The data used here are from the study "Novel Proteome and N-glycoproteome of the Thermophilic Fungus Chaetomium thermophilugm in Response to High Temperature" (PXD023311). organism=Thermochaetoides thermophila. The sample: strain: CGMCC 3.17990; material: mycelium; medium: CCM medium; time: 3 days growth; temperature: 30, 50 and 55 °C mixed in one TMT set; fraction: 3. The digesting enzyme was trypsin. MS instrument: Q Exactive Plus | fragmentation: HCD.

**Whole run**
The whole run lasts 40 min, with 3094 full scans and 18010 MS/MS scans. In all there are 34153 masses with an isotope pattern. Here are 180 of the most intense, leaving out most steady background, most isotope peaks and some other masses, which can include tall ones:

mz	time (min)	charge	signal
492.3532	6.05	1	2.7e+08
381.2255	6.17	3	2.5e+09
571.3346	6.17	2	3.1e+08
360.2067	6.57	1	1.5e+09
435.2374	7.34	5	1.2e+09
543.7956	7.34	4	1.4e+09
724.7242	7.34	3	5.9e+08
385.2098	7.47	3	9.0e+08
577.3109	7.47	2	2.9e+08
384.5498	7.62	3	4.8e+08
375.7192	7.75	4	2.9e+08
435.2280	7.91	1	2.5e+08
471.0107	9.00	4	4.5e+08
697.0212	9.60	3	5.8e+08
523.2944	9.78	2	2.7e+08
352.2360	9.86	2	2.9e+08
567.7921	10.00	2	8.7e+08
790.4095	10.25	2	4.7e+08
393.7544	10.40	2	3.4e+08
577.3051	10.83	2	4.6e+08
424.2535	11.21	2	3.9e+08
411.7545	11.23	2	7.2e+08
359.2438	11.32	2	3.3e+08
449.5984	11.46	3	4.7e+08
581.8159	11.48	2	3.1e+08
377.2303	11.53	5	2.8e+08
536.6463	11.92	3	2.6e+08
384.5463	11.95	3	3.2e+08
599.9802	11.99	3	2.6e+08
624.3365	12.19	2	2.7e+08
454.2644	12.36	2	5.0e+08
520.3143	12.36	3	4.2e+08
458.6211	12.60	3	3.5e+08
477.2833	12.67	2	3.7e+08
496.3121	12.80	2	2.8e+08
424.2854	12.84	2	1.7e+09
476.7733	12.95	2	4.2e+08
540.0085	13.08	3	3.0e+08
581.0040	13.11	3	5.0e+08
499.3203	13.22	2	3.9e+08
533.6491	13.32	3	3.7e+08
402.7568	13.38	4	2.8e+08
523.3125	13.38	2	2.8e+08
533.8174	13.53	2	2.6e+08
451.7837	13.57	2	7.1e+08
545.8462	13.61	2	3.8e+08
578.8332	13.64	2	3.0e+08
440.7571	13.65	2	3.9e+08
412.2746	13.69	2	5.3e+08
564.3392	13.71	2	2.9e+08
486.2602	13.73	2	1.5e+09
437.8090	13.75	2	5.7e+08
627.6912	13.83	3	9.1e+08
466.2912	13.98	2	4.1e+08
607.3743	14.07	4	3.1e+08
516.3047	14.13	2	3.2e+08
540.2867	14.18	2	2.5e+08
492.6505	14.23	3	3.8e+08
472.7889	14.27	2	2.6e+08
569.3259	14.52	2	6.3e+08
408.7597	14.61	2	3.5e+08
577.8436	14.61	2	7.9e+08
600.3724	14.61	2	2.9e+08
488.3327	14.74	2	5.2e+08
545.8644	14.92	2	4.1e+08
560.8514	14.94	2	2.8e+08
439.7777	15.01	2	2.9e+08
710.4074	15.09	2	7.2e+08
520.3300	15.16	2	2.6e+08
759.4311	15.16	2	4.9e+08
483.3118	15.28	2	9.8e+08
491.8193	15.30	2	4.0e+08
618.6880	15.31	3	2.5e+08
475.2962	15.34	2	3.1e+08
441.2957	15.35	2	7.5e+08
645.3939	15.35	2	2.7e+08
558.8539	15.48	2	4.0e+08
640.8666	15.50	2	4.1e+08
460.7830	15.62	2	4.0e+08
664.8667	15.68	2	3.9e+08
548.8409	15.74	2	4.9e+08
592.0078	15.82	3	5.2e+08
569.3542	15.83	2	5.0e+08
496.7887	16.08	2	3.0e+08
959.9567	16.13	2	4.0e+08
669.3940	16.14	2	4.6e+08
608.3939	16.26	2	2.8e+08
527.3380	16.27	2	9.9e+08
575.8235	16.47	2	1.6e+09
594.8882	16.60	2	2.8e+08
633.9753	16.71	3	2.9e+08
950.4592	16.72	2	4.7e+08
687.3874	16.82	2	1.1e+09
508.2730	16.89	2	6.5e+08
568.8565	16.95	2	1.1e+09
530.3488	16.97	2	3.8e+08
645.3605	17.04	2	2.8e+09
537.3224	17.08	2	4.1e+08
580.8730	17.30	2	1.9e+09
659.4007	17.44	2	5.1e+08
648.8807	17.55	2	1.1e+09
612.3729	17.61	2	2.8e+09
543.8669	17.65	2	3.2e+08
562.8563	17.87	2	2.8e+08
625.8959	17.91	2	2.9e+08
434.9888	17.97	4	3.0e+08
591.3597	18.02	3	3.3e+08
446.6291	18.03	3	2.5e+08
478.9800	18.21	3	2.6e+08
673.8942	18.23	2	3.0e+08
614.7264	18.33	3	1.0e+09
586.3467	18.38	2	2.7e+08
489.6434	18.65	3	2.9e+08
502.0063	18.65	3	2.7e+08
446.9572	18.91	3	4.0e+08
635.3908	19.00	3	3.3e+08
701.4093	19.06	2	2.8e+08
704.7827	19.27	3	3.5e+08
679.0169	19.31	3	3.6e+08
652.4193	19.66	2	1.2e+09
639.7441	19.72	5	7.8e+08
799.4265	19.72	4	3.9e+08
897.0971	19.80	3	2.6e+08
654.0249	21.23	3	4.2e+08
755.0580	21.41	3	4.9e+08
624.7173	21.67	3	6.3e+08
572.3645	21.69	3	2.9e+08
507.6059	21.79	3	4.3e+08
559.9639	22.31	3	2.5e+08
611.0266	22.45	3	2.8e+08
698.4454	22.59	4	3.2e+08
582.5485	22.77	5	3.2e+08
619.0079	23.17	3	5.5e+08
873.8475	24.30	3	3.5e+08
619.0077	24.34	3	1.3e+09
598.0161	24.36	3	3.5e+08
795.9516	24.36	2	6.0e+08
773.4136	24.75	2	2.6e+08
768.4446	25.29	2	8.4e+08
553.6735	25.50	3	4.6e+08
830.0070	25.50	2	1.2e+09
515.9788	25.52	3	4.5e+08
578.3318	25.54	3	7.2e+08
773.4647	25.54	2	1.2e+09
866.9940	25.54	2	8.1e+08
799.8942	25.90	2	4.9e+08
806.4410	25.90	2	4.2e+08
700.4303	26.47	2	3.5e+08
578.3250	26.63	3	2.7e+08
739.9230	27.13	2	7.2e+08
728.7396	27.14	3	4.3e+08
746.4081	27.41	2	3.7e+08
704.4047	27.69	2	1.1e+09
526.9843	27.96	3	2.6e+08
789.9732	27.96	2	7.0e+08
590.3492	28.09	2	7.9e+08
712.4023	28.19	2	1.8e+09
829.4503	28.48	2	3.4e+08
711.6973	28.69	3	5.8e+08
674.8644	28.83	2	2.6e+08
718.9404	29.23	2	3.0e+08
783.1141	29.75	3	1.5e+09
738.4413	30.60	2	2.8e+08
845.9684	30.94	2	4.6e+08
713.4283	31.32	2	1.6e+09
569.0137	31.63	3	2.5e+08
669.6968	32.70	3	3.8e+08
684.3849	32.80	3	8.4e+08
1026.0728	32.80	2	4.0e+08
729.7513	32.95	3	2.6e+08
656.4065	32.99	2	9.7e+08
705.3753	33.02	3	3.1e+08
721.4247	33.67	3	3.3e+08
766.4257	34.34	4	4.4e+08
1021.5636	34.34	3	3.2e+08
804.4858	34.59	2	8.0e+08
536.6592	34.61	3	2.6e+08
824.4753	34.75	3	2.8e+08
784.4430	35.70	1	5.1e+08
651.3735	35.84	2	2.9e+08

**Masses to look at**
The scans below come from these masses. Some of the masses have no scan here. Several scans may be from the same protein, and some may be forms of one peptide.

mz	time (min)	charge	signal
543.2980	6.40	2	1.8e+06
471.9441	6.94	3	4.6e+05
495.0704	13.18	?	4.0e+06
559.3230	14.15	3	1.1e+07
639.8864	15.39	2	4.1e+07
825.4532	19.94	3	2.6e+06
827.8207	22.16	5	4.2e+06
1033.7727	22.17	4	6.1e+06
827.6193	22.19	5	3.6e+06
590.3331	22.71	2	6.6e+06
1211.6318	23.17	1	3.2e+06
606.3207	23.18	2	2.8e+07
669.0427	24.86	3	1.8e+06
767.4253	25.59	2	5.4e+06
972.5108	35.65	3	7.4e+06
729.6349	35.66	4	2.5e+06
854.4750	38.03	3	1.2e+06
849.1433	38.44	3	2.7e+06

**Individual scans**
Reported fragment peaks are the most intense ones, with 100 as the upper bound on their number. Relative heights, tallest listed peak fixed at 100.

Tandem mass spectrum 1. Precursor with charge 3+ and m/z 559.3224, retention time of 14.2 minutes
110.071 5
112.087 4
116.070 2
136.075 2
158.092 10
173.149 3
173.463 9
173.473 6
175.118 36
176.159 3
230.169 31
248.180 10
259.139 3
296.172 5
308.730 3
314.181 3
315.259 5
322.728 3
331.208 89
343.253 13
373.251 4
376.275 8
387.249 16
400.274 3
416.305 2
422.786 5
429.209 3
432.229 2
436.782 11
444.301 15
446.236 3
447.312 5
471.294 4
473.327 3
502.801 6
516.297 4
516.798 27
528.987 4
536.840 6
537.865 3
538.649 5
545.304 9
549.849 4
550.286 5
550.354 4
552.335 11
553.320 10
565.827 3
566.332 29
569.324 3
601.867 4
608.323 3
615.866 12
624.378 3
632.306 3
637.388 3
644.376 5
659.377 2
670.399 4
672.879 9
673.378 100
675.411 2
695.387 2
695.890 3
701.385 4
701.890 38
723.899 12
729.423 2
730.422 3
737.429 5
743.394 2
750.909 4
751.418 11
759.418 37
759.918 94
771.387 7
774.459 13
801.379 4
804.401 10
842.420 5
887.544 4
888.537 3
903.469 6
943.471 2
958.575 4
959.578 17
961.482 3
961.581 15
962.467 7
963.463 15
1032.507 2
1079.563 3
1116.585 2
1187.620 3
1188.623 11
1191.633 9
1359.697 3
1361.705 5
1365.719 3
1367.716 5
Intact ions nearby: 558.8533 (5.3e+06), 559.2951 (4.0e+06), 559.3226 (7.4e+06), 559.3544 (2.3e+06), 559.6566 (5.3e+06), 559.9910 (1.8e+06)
Top candidate: [TMT6plex]-GK[TMT6plex]EVC[Carbamidomethyl]VVDGVR
Chance of being right: 99%
Ion assignments:
m/z 112.087: imm. R-NH3
m/z 158.092: y1-NH3+
m/z 175.118: y1+
m/z 230.169: tag ion
m/z 314.181: y3-NH3+
m/z 322.728: b2++
m/z 331.208: y3+
m/z 387.249: b3++
m/z 429.209: y4-NH3+
m/z 436.782: b4++
m/z 446.236: y4+
m/z 516.798: b5++
m/z 545.304: y5+
m/z 553.320: precursor-H2O+++
m/z 566.332: b6++
m/z 615.866: b7++
m/z 644.376: y6+
m/z 673.378: b8++
m/z 695.387: y10++
m/z 695.890: y10++ M+1
m/z 701.890: b9++
m/z 751.418: b10++
m/z 804.401: y7+
m/z 903.469: y8+
m/z 1032.507: y9+

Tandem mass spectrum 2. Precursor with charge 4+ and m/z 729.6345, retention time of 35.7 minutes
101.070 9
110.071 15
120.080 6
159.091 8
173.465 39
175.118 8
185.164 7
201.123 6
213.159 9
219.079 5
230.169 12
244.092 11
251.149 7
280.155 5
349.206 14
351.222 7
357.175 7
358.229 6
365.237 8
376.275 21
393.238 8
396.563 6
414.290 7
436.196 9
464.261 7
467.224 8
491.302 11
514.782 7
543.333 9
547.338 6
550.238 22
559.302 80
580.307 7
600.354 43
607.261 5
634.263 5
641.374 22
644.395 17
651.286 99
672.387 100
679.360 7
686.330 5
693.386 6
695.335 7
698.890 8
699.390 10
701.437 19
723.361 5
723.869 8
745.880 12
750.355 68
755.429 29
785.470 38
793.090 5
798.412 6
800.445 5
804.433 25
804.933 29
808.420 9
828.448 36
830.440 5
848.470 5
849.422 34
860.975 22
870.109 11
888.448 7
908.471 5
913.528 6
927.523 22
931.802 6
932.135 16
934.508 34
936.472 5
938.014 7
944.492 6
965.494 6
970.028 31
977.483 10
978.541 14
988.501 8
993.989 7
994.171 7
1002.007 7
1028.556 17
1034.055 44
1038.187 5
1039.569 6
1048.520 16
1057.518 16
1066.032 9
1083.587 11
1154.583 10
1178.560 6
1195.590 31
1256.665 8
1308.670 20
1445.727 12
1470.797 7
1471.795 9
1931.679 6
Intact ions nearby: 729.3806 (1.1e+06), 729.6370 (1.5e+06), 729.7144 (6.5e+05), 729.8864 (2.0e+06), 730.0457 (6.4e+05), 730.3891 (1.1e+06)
Top candidate: [TMT6plex]-QSNILQDIDTLHLFAQVVTNTC[Carbamidomethyl]R
Chance of being right: 99%
Ion assignments:
m/z 101.070: imm. Q
m/z 110.071: imm. H
m/z 120.080: imm. F
m/z 175.118: y1+
m/z 201.123: int VT
m/z 230.169: tag ion
m/z 244.092: int QD
m/z 251.149: int LH
m/z 357.175: int LQD
m/z 358.229: b1+
m/z 436.196: y3+
m/z 467.224: int DTLH
m/z 550.238: y4+
m/z 559.302: b3+
m/z 634.263: y5-NH3+
m/z 644.395: a4+
m/z 651.286: y5+
m/z 672.387: b4+
m/z 723.361: y12++
m/z 723.869: y12++ M+1
m/z 750.355: y6+
m/z 785.470: b5+
m/z 804.433: b12++
m/z 804.933: b12++ M+1
m/z 830.440: y14++
m/z 849.422: y7+
m/z 860.975: b13++
m/z 913.528: b6+
m/z 934.508: b14++
m/z 944.492: y16++
m/z 970.028: b15++
m/z 977.483: y8+
m/z 1002.007: y17++
m/z 1028.556: b7+
m/z 1034.055: b16++
m/z 1048.520: y9+
m/z 1057.518: y18-NH3++
m/z 1066.032: y18++
m/z 1083.587: b17++
m/z 1178.560: y10-NH3+
m/z 1195.590: y10+
m/z 1256.665: b9+
m/z 1308.670: y11+
m/z 1445.727: y12+
m/z 1470.797: b11+
m/z 1471.795: b11+ M+1

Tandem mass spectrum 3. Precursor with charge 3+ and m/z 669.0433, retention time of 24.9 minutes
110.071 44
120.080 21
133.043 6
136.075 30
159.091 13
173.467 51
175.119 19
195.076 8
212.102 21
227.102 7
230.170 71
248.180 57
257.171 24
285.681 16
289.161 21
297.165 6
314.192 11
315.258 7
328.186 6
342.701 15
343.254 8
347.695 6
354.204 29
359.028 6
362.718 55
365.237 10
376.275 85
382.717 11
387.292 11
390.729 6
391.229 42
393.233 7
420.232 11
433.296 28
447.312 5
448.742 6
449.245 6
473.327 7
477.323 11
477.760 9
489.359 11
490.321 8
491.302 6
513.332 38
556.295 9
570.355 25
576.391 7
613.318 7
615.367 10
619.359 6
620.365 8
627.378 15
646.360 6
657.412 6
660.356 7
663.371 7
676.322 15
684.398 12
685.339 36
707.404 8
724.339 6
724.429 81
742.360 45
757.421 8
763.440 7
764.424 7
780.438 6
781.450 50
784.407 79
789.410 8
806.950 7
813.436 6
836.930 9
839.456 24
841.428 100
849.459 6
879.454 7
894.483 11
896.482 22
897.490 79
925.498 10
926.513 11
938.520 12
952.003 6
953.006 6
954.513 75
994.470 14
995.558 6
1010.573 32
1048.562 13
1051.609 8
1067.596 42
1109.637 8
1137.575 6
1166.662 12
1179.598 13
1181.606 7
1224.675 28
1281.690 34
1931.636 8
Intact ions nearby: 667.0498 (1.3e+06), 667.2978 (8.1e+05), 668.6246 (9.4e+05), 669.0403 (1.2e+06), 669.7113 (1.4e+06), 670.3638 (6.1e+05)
Top candidate: [TMT6plex]-YYE[Carbamidomethyl]VILVDPNHK[TMT6plex]
Chance of being right: 60%
Competing matches: [TMT6plex]-YYEVILVDPNH[Carbamidomethyl]K[TMT6plex] (confidence 5%)
Ion assignments for the leading candidate:
m/z 110.071: imm. H
m/z 136.075: imm. Y
m/z 212.102: int PN
m/z 230.170: tag ion
m/z 257.171: y2++
m/z 314.192: y3++
m/z 328.186: int LVD
m/z 354.204: y4-NH3++
m/z 362.718: y4++
m/z 365.237: a1+
m/z 376.275: y1+
m/z 393.233: b1+
m/z 420.232: y5++
m/z 513.332: y2+
m/z 556.295: b2+
m/z 627.378: y3+
m/z 663.371: precursor-NH3+++
m/z 707.404: y4-NH3+
m/z 724.429: y4+
m/z 742.360: b3+
m/z 806.950: y11++
m/z 813.436: a4+
m/z 839.456: y5+
m/z 841.428: b4+
m/z 926.513: a5+
m/z 938.520: y6+
m/z 954.513: b5+
m/z 1051.609: y7+
m/z 1067.596: b6+
m/z 1166.662: b7+
m/z 1281.690: b8+

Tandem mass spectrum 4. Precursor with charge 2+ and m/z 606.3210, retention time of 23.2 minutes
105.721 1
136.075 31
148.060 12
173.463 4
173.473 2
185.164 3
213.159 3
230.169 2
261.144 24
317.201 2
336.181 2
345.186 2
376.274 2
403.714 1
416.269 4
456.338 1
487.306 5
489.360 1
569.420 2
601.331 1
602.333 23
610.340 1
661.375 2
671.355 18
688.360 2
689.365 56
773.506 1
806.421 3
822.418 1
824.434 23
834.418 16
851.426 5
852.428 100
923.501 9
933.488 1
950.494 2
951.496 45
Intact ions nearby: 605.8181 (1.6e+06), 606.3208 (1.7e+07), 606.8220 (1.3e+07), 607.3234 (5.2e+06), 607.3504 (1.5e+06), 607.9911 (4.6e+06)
Top candidate: [TMT6plex]-SVADSYVIE
Chance of being right: 99%
Ion assignments:
m/z 136.075: imm. Y
m/z 148.060: y1+
m/z 185.164: int VI-CO
m/z 213.159: int VI
m/z 230.169: tag ion
m/z 261.144: y2+
m/z 317.201: b1+
m/z 416.269: b2+
m/z 487.306: b3+
m/z 602.333: b4+
m/z 671.355: b5-H2O+
m/z 689.365: b5+
m/z 824.434: a6+
m/z 834.418: b6-H2O+
m/z 852.428: b6+
m/z 923.501: a7+
m/z 933.488: b7-H2O+
m/z 951.496: b7+

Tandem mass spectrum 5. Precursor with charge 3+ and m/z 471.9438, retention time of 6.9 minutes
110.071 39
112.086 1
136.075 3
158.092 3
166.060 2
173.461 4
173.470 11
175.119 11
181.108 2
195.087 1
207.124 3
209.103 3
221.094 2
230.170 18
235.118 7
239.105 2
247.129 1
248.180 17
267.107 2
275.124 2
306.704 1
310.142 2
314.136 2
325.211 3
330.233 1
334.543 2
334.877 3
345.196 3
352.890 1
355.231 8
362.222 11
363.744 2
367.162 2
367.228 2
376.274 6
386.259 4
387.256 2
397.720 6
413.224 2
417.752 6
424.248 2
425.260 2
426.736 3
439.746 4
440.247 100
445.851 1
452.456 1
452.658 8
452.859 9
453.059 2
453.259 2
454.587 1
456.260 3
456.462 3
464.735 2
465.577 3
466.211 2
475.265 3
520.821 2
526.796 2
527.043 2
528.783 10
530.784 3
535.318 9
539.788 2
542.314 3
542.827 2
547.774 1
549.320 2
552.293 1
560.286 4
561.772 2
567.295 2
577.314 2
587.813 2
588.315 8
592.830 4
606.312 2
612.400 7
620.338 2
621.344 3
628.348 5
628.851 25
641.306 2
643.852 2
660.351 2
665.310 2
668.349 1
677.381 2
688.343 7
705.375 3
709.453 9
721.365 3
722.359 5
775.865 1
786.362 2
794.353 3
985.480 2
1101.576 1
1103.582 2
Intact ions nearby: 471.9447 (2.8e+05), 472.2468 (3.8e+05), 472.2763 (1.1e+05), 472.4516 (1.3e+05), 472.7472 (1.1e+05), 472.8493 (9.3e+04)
Top candidate: [TMT6plex]-DQSQPPRK[TMT6plex]
Chance of being right: 30%
Ion assignments:
m/z 112.086: imm. R-NH3
m/z 230.170: tag ion
m/z 306.704: y3-NH3++
m/z 345.196: b1+
m/z 355.231: y4-NH3++
m/z 363.744: y4++
m/z 376.274: y1+
m/z 535.318: y7++
m/z 560.286: b3+
m/z 612.400: y3-NH3+
m/z 660.351: a4+
m/z 688.343: b4+
m/z 709.453: y4-NH3+

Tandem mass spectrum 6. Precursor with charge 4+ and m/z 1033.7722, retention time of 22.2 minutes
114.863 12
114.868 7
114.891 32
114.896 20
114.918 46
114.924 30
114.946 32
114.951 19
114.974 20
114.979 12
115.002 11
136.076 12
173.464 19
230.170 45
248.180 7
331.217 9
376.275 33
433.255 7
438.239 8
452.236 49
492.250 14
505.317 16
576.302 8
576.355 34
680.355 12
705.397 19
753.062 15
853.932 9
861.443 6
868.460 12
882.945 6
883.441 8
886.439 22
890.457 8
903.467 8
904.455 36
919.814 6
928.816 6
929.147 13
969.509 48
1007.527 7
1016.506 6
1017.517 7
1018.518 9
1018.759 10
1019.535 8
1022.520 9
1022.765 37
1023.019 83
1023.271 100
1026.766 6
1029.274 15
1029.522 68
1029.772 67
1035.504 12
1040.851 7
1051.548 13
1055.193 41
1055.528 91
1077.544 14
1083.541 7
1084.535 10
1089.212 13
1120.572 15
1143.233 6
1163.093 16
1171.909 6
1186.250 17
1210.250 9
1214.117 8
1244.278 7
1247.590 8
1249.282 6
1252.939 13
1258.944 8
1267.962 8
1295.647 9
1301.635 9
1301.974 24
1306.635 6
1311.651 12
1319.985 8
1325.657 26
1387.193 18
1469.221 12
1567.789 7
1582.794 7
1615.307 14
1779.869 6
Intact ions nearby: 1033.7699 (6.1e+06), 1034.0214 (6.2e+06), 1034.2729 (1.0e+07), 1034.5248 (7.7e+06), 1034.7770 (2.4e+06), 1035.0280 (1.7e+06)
Top candidate: [TMT6plex]-TGGMGGGRPPVYPSYTPPVRPTVTETYDTYEAEK[TMT6plex]
Chance of being right: 99%
Ion assignments:
m/z 136.076: imm. Y
m/z 230.170: tag ion
m/z 331.217: b1+
m/z 376.275: y1+
m/z 452.236: b8++
m/z 492.250: b9-NH3++
m/z 505.317: y2+
m/z 576.302: b4+
m/z 576.355: y3+
m/z 680.355: b12++
m/z 705.397: y4+
m/z 753.062: b20+++
m/z 853.932: b15++
m/z 868.460: y5+
m/z 886.439: b8-NH3+
m/z 903.467: b8+
m/z 904.455: b16++
m/z 928.816: b25+++
m/z 929.147: b25+++ M+1
m/z 969.509: y6+
m/z 1016.506: y15++
m/z 1029.274: precursor-H2O++++
m/z 1029.522: precursor-NH3++++
m/z 1029.772: precursor-NH3++++ M+1
m/z 1055.193: b28+++
m/z 1055.528: b28+++ M+1
m/z 1084.535: y7+
m/z 1120.572: b20-NH3++
m/z 1143.233: b30+++
m/z 1163.093: y18++
m/z 1186.250: b31+++
m/z 1247.590: y8+
m/z 1252.939: b33+++
m/z 1267.962: y33+++
m/z 1387.193: y22++
m/z 1615.307: y26++

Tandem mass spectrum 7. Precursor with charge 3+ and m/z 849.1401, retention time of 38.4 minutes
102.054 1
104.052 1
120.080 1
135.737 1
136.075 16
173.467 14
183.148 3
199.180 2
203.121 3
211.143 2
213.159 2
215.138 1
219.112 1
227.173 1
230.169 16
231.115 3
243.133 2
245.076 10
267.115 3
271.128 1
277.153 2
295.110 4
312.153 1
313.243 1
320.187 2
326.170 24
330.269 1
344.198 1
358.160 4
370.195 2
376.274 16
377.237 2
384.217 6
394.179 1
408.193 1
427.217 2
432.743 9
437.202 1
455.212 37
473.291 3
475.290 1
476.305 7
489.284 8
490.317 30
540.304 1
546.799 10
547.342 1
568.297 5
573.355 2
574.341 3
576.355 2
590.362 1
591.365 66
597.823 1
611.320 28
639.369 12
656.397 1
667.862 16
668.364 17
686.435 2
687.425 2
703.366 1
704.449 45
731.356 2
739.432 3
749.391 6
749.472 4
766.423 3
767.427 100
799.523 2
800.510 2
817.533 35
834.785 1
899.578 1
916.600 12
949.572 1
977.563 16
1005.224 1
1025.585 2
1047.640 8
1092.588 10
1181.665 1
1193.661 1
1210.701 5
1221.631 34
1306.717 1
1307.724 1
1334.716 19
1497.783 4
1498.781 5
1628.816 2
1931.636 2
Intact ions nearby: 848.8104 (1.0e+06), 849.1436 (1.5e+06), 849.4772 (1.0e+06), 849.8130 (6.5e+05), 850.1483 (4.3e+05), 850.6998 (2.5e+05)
Top candidate: [TMT6plex]-FVYQPLDELYMVLITNK[TMT6plex] as its M+1 isotope
Chance of being right: 99%
Ion assignments:
m/z 102.054: imm. E
m/z 104.052: imm. M
m/z 120.080: imm. F
m/z 136.075: imm. Y
m/z 183.148: int PL-CO
m/z 199.180: int LI-CO
m/z 203.121: int MV-CO
m/z 211.143: int PL
m/z 213.159: int VL
m/z 215.138: int IT
m/z 227.173: int LI
m/z 230.169: tag ion
m/z 231.115: int MV
m/z 243.133: int EL
m/z 245.076: int DE
m/z 267.115: int YM-CO
m/z 277.153: int LY
m/z 295.110: int YM
m/z 326.170: int PLD
m/z 344.198: int MVL
m/z 358.160: int LDE
m/z 376.274: y1+
m/z 377.237: b1+
m/z 394.179: int YMV
m/z 408.193: int LYM
m/z 455.212: int PLDE
m/z 473.291: y2-NH3+
m/z 476.305: b2+
m/z 490.317: y2+
m/z 568.297: int PLDEL
m/z 573.355: y3-H2O+
m/z 574.341: y3-NH3+
m/z 591.365: y3+
m/z 639.369: b3+
m/z 686.435: y4-H2O+
m/z 687.425: y4-NH3+
m/z 704.449: y4+
m/z 731.356: int PLDELY
m/z 739.432: a4+
m/z 767.427: b4+
m/z 799.523: y5-H2O+
m/z 800.510: y5-NH3+
m/z 817.533: y5+
m/z 899.578: y6-NH3+
m/z 916.600: y6+
m/z 949.572: a6+
m/z 977.563: b6+
m/z 1047.640: y7+
m/z 1092.588: b7+
m/z 1210.701: y8+
m/z 1221.631: b8+
m/z 1306.717: a9+
m/z 1307.724: a9+ M+1
m/z 1334.716: b9+
m/z 1497.783: b10+
m/z 1498.781: b10+ M+1
m/z 1628.816: b11+

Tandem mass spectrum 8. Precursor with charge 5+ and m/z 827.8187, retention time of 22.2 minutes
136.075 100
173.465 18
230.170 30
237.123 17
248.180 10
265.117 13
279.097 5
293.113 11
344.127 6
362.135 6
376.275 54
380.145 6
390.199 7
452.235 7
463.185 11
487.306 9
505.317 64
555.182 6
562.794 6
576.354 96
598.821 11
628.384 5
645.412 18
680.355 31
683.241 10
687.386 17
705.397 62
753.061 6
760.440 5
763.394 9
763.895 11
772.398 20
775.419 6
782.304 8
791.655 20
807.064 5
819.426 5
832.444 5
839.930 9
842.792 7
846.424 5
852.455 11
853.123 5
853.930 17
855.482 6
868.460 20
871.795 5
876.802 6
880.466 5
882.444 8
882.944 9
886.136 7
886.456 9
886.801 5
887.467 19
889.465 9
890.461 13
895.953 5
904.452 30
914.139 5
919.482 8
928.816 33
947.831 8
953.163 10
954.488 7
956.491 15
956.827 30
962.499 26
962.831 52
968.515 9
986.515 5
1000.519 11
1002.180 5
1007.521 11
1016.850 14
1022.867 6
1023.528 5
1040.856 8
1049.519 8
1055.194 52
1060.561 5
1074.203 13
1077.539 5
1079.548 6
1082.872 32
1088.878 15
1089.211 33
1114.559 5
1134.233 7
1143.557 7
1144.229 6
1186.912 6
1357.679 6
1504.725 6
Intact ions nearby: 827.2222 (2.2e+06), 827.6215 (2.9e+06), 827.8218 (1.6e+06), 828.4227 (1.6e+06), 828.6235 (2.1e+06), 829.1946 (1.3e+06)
Top candidate: [TMT6plex]-TGGMGGGRPPVYPSYTPPVRPTVTETYDTYEAEK[TMT6plex] as its M+3 isotope
Chance of being right: 99%
Ion assignments:
m/z 136.075: imm. Y
m/z 230.170: tag ion
m/z 237.123: int YT-CO
m/z 265.117: int YT
m/z 279.097: int YD
m/z 293.113: int YE
m/z 362.135: int TYD-H2O
m/z 376.275: y1+
m/z 380.145: int TYD
m/z 452.235: b8++
m/z 487.306: y2-H2O+
m/z 505.317: y2+
m/z 576.354: y3+
m/z 598.821: b11++
m/z 680.355: b12++
m/z 687.386: y4-H2O+
m/z 705.397: y4+
m/z 753.061: b20+++
m/z 763.394: b14-H2O++
m/z 763.895: b14-H2O++ M+1
m/z 772.398: b14++
m/z 853.930: b15++
m/z 868.460: y5+
m/z 904.452: b16++
m/z 928.816: b25+++
m/z 962.499: b26+++
m/z 962.831: b26+++ M+1
m/z 1000.519: b9+
m/z 1016.850: b27+++
m/z 1055.194: b28+++
m/z 1088.878: b29+++
m/z 1089.211: b29+++ M+1
m/z 1114.559: y17++

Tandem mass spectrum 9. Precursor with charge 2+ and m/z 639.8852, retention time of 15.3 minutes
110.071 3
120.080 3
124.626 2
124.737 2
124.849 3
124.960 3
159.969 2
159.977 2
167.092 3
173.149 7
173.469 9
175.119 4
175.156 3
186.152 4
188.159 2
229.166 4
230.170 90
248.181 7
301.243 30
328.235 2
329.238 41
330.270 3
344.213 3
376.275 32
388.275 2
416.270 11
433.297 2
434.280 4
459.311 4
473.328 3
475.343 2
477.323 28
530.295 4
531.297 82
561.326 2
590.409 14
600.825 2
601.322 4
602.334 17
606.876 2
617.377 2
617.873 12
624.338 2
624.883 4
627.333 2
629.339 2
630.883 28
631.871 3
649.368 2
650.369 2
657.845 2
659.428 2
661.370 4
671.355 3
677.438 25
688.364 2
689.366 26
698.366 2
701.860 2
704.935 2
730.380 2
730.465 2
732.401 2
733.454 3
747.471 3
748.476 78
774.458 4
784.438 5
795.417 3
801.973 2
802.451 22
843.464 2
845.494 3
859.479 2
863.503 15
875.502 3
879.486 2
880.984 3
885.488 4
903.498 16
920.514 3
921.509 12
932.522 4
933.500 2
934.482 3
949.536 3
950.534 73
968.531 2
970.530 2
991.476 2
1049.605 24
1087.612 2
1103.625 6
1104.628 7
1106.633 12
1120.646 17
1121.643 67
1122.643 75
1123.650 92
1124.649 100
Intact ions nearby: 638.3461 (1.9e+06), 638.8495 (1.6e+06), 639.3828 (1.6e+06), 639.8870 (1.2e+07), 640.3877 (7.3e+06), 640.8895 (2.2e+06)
Top candidate: [TMT6plex]-VSDASLTK[TMT6plex]
Chance of being right: 99%
Ion assignments:
m/z 230.170: tag ion
m/z 301.243: a1+
m/z 329.238: b1+
m/z 376.275: y1+
m/z 388.275: a2+
m/z 416.270: b2+
m/z 459.311: y2-H2O+
m/z 477.323: y2+
m/z 531.297: b3+
m/z 590.409: y3+
m/z 602.334: b4+
m/z 630.883: precursor-H2O++
m/z 659.428: y4-H2O+
m/z 661.370: a5+
m/z 671.355: b5-H2O+
m/z 677.438: y4+
m/z 689.366: b5+
m/z 730.465: y5-H2O+
m/z 748.476: y5+
m/z 774.458: a6+
m/z 784.438: b6-H2O+
m/z 802.451: b6+
m/z 845.494: y6-H2O+
m/z 863.503: y6+
m/z 875.502: a7+
m/z 885.488: b7-H2O+
m/z 903.498: b7+
m/z 932.522: y7-H2O+
m/z 933.500: y7-NH3+
m/z 950.534: y7+

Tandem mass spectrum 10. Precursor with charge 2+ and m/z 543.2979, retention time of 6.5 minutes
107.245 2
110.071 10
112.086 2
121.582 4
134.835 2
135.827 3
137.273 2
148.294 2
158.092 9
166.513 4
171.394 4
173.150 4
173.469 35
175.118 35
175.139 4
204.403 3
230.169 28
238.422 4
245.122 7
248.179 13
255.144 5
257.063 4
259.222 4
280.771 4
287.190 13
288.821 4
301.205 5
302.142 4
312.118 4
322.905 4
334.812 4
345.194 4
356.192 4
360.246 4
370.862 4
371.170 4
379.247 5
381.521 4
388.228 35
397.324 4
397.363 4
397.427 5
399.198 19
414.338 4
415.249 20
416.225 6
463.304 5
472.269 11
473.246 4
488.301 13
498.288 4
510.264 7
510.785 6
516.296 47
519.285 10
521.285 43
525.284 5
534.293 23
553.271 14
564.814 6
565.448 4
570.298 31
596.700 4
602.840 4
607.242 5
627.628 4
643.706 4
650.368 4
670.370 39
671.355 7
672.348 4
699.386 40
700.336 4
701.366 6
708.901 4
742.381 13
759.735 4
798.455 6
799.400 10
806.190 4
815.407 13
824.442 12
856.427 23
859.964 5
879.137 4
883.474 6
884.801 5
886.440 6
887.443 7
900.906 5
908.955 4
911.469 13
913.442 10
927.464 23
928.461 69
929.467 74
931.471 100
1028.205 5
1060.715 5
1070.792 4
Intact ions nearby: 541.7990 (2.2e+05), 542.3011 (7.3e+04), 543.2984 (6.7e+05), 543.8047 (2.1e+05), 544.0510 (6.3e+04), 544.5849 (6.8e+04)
Top candidate: [TMT6plex]-GQTPGPGSR
Chance of being right: 99%
Ion assignments:
m/z 112.086: imm. R-NH3
m/z 158.092: y1-NH3+
m/z 175.118: y1+
m/z 230.169: tag ion
m/z 245.122: y2-NH3+
m/z 287.190: b1+
m/z 302.142: y3-NH3+
m/z 399.198: y4-NH3+
m/z 415.249: b2+
m/z 416.225: y4+
m/z 473.246: y5+
m/z 488.301: a3+
m/z 498.288: b3-H2O+
m/z 516.296: b3+
m/z 534.293: precursor-H2O++
m/z 553.271: y6-NH3+
m/z 570.298: y6+
m/z 670.370: b5+
m/z 671.355: y7+
m/z 799.400: y8+
m/z 824.442: b7+
m/z 911.469: b8+

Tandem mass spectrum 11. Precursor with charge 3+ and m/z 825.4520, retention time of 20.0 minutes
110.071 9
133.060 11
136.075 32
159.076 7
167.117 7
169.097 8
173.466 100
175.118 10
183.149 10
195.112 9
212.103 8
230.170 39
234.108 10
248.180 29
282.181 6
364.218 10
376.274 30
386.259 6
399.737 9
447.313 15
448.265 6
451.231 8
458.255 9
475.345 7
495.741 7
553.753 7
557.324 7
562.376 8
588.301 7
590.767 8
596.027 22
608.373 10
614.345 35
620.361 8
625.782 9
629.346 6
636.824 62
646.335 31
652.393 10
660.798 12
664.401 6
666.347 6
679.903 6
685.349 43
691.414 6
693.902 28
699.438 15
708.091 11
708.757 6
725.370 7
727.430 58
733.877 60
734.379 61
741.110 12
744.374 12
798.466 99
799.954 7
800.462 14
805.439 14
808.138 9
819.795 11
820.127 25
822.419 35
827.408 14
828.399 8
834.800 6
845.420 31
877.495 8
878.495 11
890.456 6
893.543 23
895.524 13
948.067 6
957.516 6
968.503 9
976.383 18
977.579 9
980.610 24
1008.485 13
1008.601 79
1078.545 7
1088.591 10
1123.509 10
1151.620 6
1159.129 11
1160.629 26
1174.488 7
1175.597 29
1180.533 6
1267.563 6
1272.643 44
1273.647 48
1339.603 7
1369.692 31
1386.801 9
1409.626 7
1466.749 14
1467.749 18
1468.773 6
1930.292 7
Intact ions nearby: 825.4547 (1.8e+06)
Top candidate: [TMT6plex]-NNVGIAPLPPPPANAPGGPGPQGR
Chance of being right: 99%
Ion assignments:
m/z 175.118: y1+
m/z 212.103: int PGG
m/z 230.170: tag ion
m/z 282.181: int IAP
m/z 451.231: int PPANA
m/z 458.255: b2+
m/z 495.741: y11-NH3++
m/z 557.324: b3+
m/z 588.301: y13++
m/z 614.345: b4+
m/z 636.824: y14++
m/z 685.349: y15++
m/z 699.438: a5+
m/z 725.370: y8+
m/z 727.430: b5+
m/z 733.877: y16++
m/z 734.379: y16++ M+1
m/z 798.466: b6+
m/z 822.419: y9+
m/z 878.495: b7-NH3+
m/z 895.524: b7+
m/z 980.610: a8+
m/z 1008.601: b8+
m/z 1078.545: y12+
m/z 1175.597: y13+
m/z 1272.643: y14+
m/z 1273.647: y14+ M+1
m/z 1369.692: y15+
m/z 1466.749: y16+
m/z 1467.749: y16+ M+1

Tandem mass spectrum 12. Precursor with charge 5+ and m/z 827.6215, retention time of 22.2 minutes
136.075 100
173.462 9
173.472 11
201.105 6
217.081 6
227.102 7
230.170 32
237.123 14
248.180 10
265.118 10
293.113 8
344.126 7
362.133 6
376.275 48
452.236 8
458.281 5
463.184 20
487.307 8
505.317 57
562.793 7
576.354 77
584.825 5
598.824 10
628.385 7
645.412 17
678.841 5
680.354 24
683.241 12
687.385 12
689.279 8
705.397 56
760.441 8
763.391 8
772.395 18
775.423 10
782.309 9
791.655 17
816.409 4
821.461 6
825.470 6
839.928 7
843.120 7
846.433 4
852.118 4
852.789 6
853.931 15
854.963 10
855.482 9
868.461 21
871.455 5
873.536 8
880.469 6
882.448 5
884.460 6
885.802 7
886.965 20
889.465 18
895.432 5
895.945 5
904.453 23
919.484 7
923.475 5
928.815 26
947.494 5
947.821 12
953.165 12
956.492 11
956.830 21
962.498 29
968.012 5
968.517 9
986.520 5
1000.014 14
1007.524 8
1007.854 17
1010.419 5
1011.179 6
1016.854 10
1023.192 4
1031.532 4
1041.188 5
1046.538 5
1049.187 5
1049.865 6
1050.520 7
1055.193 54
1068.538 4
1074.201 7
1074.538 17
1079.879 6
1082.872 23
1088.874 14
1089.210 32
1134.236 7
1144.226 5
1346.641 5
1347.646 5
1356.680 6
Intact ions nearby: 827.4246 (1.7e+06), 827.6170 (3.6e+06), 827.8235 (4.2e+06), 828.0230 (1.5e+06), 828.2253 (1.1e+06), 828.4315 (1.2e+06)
Top candidate: [TMT6plex]-TGGMGGGRPPVYPSYTPPVRPTVTETYDTYEAEK[TMT6plex] as its M+2 isotope
Chance of being right: 99%
Ion assignments:
m/z 136.075: imm. Y
m/z 217.081: int DT
m/z 230.170: tag ion
m/z 237.123: int YT-CO
m/z 265.118: int YT
m/z 293.113: int YE
m/z 376.275: y1+
m/z 452.236: b8++
m/z 487.307: y2-H2O+
m/z 505.317: y2+
m/z 576.354: y3+
m/z 598.824: b11++
m/z 680.354: b12++
m/z 687.385: y4-H2O+
m/z 705.397: y4+
m/z 763.391: b14-H2O++
m/z 772.395: b14++
m/z 852.118: b23+++
m/z 853.931: b15++
m/z 868.461: y5+
m/z 885.802: b24+++
m/z 895.945: b16-NH3++
m/z 904.453: b16++
m/z 928.815: b25+++
m/z 962.498: b26+++
m/z 1016.854: b27+++
m/z 1055.193: b28+++
m/z 1088.874: b29+++
m/z 1089.210: b29+++ M+1

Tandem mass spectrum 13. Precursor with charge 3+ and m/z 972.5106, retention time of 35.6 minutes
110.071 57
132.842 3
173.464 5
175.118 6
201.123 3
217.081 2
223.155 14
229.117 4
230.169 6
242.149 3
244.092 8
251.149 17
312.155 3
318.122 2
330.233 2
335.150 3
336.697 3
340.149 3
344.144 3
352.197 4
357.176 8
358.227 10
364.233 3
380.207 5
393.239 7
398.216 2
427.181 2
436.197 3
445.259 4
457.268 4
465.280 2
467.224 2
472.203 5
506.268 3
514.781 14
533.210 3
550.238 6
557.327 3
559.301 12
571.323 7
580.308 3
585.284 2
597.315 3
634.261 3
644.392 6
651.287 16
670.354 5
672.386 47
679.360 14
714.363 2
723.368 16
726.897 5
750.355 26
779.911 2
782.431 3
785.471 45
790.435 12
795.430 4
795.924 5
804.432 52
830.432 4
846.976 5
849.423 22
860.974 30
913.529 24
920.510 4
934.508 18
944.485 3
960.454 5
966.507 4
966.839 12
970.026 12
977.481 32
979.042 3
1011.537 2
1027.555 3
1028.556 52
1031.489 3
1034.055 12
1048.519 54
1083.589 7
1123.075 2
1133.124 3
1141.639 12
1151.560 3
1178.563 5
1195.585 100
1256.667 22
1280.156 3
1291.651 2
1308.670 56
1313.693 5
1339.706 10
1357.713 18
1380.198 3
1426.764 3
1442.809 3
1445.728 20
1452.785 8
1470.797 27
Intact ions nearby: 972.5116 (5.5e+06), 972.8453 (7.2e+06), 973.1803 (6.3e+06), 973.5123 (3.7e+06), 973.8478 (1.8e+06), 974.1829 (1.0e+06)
Same neutral mass as scan 2, in a different charge state and at about the same time. Shared peaks include scan 2's y8+, y9+, y10+, y11+, y12+, y12++, y14++ and y16++.
Top candidate: [TMT6plex]-QSNILQDIDTLHLFAQVVTNTC[Carbamidomethyl]R
Chance of being right: 99%
Ion assignments:
m/z 110.071: imm. H
m/z 175.118: y1+
m/z 201.123: int VT
m/z 217.081: int DT
m/z 223.155: int LH-CO
m/z 229.117: int DI
m/z 230.169: tag ion
m/z 242.149: int LQ
m/z 244.092: int QD
m/z 251.149: int LH
m/z 318.122: y2-NH3+
m/z 330.233: a1+
m/z 335.150: y2+
m/z 344.144: int DID
m/z 352.197: int TLH
m/z 357.176: int LQD
m/z 358.227: b1+
m/z 364.233: int LHL
m/z 398.216: int HLF
m/z 436.197: y3+
m/z 445.259: b2+
m/z 465.280: int TLHL
m/z 467.224: int DTLH
m/z 472.203: int QDID
m/z 533.210: y4-NH3+
m/z 550.238: y4+
m/z 559.301: b3+
m/z 634.261: y5-NH3+
m/z 644.392: a4+
m/z 651.287: y5+
m/z 672.386: b4+
m/z 714.363: y12-H2O++
m/z 723.368: y12++
m/z 750.355: y6+
m/z 779.911: y13++
m/z 785.471: b5+
m/z 795.430: b12-H2O++
m/z 795.924: b12-NH3++
m/z 804.432: b12++
m/z 830.432: y14++
m/z 849.423: y7+
m/z 860.974: b13++
m/z 913.529: b6+
m/z 934.508: b14++
m/z 944.485: y16++
m/z 960.454: y8-NH3+
m/z 966.507: precursor-H2O+++
m/z 966.839: precursor-NH3+++
m/z 970.026: b15++
m/z 977.481: y8+
m/z 1011.537: b7-NH3+
m/z 1028.556: b7+
m/z 1031.489: y9-NH3+
m/z 1034.055: b16++
m/z 1048.519: y9+
m/z 1083.589: b17++
m/z 1133.124: b18++
m/z 1141.639: b8+
m/z 1178.563: y10-NH3+
m/z 1195.585: y10+
m/z 1256.667: b9+
m/z 1291.651: y11-NH3+
m/z 1308.670: y11+
m/z 1339.706: b10-H2O+
m/z 1357.713: b10+
m/z 1442.809: a11+
m/z 1445.728: y12+
m/z 1452.785: b11-H2O+
m/z 1470.797: b11+

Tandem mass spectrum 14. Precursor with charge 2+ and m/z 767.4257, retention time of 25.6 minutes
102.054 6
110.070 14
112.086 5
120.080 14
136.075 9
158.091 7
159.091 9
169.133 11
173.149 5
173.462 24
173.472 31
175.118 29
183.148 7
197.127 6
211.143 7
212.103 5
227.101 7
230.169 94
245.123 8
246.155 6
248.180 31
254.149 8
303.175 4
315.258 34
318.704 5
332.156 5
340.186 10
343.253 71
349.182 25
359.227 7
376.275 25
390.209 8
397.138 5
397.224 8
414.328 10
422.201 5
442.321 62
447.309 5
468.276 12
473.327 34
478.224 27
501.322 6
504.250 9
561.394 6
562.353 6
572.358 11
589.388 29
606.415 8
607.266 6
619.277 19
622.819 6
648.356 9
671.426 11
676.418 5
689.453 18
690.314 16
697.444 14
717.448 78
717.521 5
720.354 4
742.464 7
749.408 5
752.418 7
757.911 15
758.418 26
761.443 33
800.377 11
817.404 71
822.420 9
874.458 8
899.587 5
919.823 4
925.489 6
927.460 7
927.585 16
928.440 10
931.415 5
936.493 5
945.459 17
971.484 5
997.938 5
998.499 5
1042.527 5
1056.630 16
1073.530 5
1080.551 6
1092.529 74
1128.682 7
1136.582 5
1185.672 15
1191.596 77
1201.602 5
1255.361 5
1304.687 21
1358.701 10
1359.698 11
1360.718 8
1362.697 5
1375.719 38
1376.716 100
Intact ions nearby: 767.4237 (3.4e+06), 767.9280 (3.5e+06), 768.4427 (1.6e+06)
Top candidate: [TMT6plex]-LVFQPIEESSR
Chance of being right: 99%
Ion assignments:
m/z 102.054: imm. E
m/z 112.086: imm. R-NH3
m/z 120.080: imm. F
m/z 158.091: y1-NH3+
m/z 175.118: y1+
m/z 183.148: int PI-CO
m/z 211.143: int PI
m/z 230.169: tag ion
m/z 245.123: y2-NH3+
m/z 315.258: a1+
m/z 332.156: y3-NH3+
m/z 340.186: int PIE
m/z 343.253: b1+
m/z 349.182: y3+
m/z 414.328: a2+
m/z 442.321: b2+
m/z 478.224: y4+
m/z 561.394: a3+
m/z 589.388: b3+
m/z 607.266: y5+
m/z 689.453: a4+
m/z 717.448: b4+
m/z 720.354: y6+
m/z 758.418: precursor-H2O++
m/z 800.377: y7-NH3+
m/z 817.404: y7+
m/z 899.587: a6+
m/z 927.585: b6+
m/z 928.440: y8-NH3+
m/z 945.459: y8+
m/z 1056.630: b7+
m/z 1092.529: y9+
m/z 1185.672: b8+
m/z 1191.596: y10+

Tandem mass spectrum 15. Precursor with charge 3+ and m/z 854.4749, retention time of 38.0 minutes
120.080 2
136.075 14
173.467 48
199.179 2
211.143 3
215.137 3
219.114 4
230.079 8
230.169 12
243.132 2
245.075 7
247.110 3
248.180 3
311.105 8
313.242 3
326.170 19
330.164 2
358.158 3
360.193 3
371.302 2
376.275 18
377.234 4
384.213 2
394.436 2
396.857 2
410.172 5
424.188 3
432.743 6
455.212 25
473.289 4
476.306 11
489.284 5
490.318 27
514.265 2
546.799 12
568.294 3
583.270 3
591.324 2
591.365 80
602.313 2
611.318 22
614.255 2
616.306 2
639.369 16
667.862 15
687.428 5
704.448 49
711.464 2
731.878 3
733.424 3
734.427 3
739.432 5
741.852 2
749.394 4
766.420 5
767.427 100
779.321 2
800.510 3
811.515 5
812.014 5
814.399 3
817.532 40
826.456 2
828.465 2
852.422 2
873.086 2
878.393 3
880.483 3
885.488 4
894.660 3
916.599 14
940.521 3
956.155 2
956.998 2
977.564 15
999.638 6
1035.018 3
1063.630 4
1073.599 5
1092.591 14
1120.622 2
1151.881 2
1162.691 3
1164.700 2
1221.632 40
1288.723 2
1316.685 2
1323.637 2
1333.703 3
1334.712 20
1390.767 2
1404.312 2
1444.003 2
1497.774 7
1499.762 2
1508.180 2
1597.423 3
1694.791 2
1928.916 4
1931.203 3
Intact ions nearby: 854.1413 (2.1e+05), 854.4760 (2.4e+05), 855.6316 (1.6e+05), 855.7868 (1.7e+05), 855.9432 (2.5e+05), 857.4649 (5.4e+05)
Top candidate: [TMT6plex]-FVYQPLDELYM[Oxidation]VLITNK[TMT6plex] as its M+1 isotope
Chance of being right: 99%
Ion assignments:
m/z 120.080: imm. F
m/z 136.075: imm. Y
m/z 211.143: int PL
m/z 215.137: int IT
m/z 219.114: int M[Oxidation]V-CO
m/z 230.169: tag ion
m/z 243.132: int EL
m/z 245.075: int DE
m/z 247.110: int M[Oxidation]V
m/z 311.105: int YM[Oxidation]
m/z 326.170: int PLD
m/z 358.158: int LDE
m/z 360.193: int M[Oxidation]VL
m/z 376.275: y1+
m/z 377.234: b1+
m/z 410.172: int YM[Oxidation]V
m/z 424.188: int LYM[Oxidation]
m/z 455.212: int PLDE
m/z 473.289: y2-NH3+
m/z 476.306: b2+
m/z 490.318: y2+
m/z 568.294: int PLDEL
m/z 591.365: y3+
m/z 639.369: b3+
m/z 687.428: y4-NH3+
m/z 704.448: y4+
m/z 739.432: a4+
m/z 767.427: b4+
m/z 800.510: y5-NH3+
m/z 817.532: y5+
m/z 916.599: y6+
m/z 977.564: b6+
m/z 999.638: y7-CH4SO+
m/z 1063.630: y7+
m/z 1092.591: b7+
m/z 1221.632: b8+
m/z 1334.712: b9+
m/z 1497.774: b10+

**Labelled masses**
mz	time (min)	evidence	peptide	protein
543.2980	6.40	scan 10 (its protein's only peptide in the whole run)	[TMT6plex]-GQTPGPGSR	Uncharacterized protein (G0S4T5) (rests on one peptide)
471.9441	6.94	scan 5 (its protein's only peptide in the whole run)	[TMT6plex]-DQSQPPRK[TMT6plex] (only a guess)	Putative universal stress protein (G0SAI2), if the peptide is right (rests on one peptide)
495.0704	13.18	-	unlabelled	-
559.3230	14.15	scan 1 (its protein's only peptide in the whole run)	[TMT6plex]-GK[TMT6plex]EVC[Carbamidomethyl]VVDGVR	Hydantoin racemase-like protein (G0SAD4) (rests on one peptide)
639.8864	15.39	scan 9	[TMT6plex]-VSDASLTK[TMT6plex]	Coatomer subunit delta (G0S6I4)
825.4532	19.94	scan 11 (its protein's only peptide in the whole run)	[TMT6plex]-NNVGIAPLPPPPANAPGGPGPQGR	General negative regulator of transcription subunit (G0S9K1) (rests on one peptide)
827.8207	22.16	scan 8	[TMT6plex]-TGGMGGGRPPVYPSYTPPVRPTVTETYDTYEAEK[TMT6plex] as its M+3 isotope	Coatomer subunit delta (G0S6I4)
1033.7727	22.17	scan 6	[TMT6plex]-TGGMGGGRPPVYPSYTPPVRPTVTETYDTYEAEK[TMT6plex]	Coatomer subunit delta (G0S6I4)
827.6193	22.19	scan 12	[TMT6plex]-TGGMGGGRPPVYPSYTPPVRPTVTETYDTYEAEK[TMT6plex] as its M+2 isotope	Coatomer subunit delta (G0S6I4)
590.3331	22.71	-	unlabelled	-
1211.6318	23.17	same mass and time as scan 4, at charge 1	[TMT6plex]-SVADSYVIE	Coatomer subunit delta (G0S6I4)
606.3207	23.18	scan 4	[TMT6plex]-SVADSYVIE	Coatomer subunit delta (G0S6I4)
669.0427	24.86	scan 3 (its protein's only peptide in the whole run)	[TMT6plex]-YYE[Carbamidomethyl]VILVDPNHK[TMT6plex] (uncertain)	Ribosomal protein L15 (G0RZ88), if the peptide is right (rests on one peptide)
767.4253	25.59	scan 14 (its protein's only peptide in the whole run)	[TMT6plex]-LVFQPIEESSR	Man(5)GlcNAc(2)-PP-dolichol translocation protein RFT1 (G0S9V8) (rests on one peptide)
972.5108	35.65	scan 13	[TMT6plex]-QSNILQDIDTLHLFAQVVTNTC[Carbamidomethyl]R	Coatomer subunit delta (G0S6I4)
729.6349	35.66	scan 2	[TMT6plex]-QSNILQDIDTLHLFAQVVTNTC[Carbamidomethyl]R	Coatomer subunit delta (G0S6I4)
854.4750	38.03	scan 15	[TMT6plex]-FVYQPLDELYM[Oxidation]VLITNK[TMT6plex] as its M+1 isotope	Coatomer subunit delta (G0S6I4)
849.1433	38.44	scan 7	[TMT6plex]-FVYQPLDELYMVLITNK[TMT6plex] as its M+1 isotope	Coatomer subunit delta (G0S6I4)

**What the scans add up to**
- Scans 2, 4, 6, 7, 8, 9, 12, 13 and 15: 5 peptides of Coatomer subunit delta (CTHT_0026330, G0S6I4, Chaetomium thermophilum). These scans cover residues 56-95, 179-212, 307-314 and 505-513 of its 513 residues.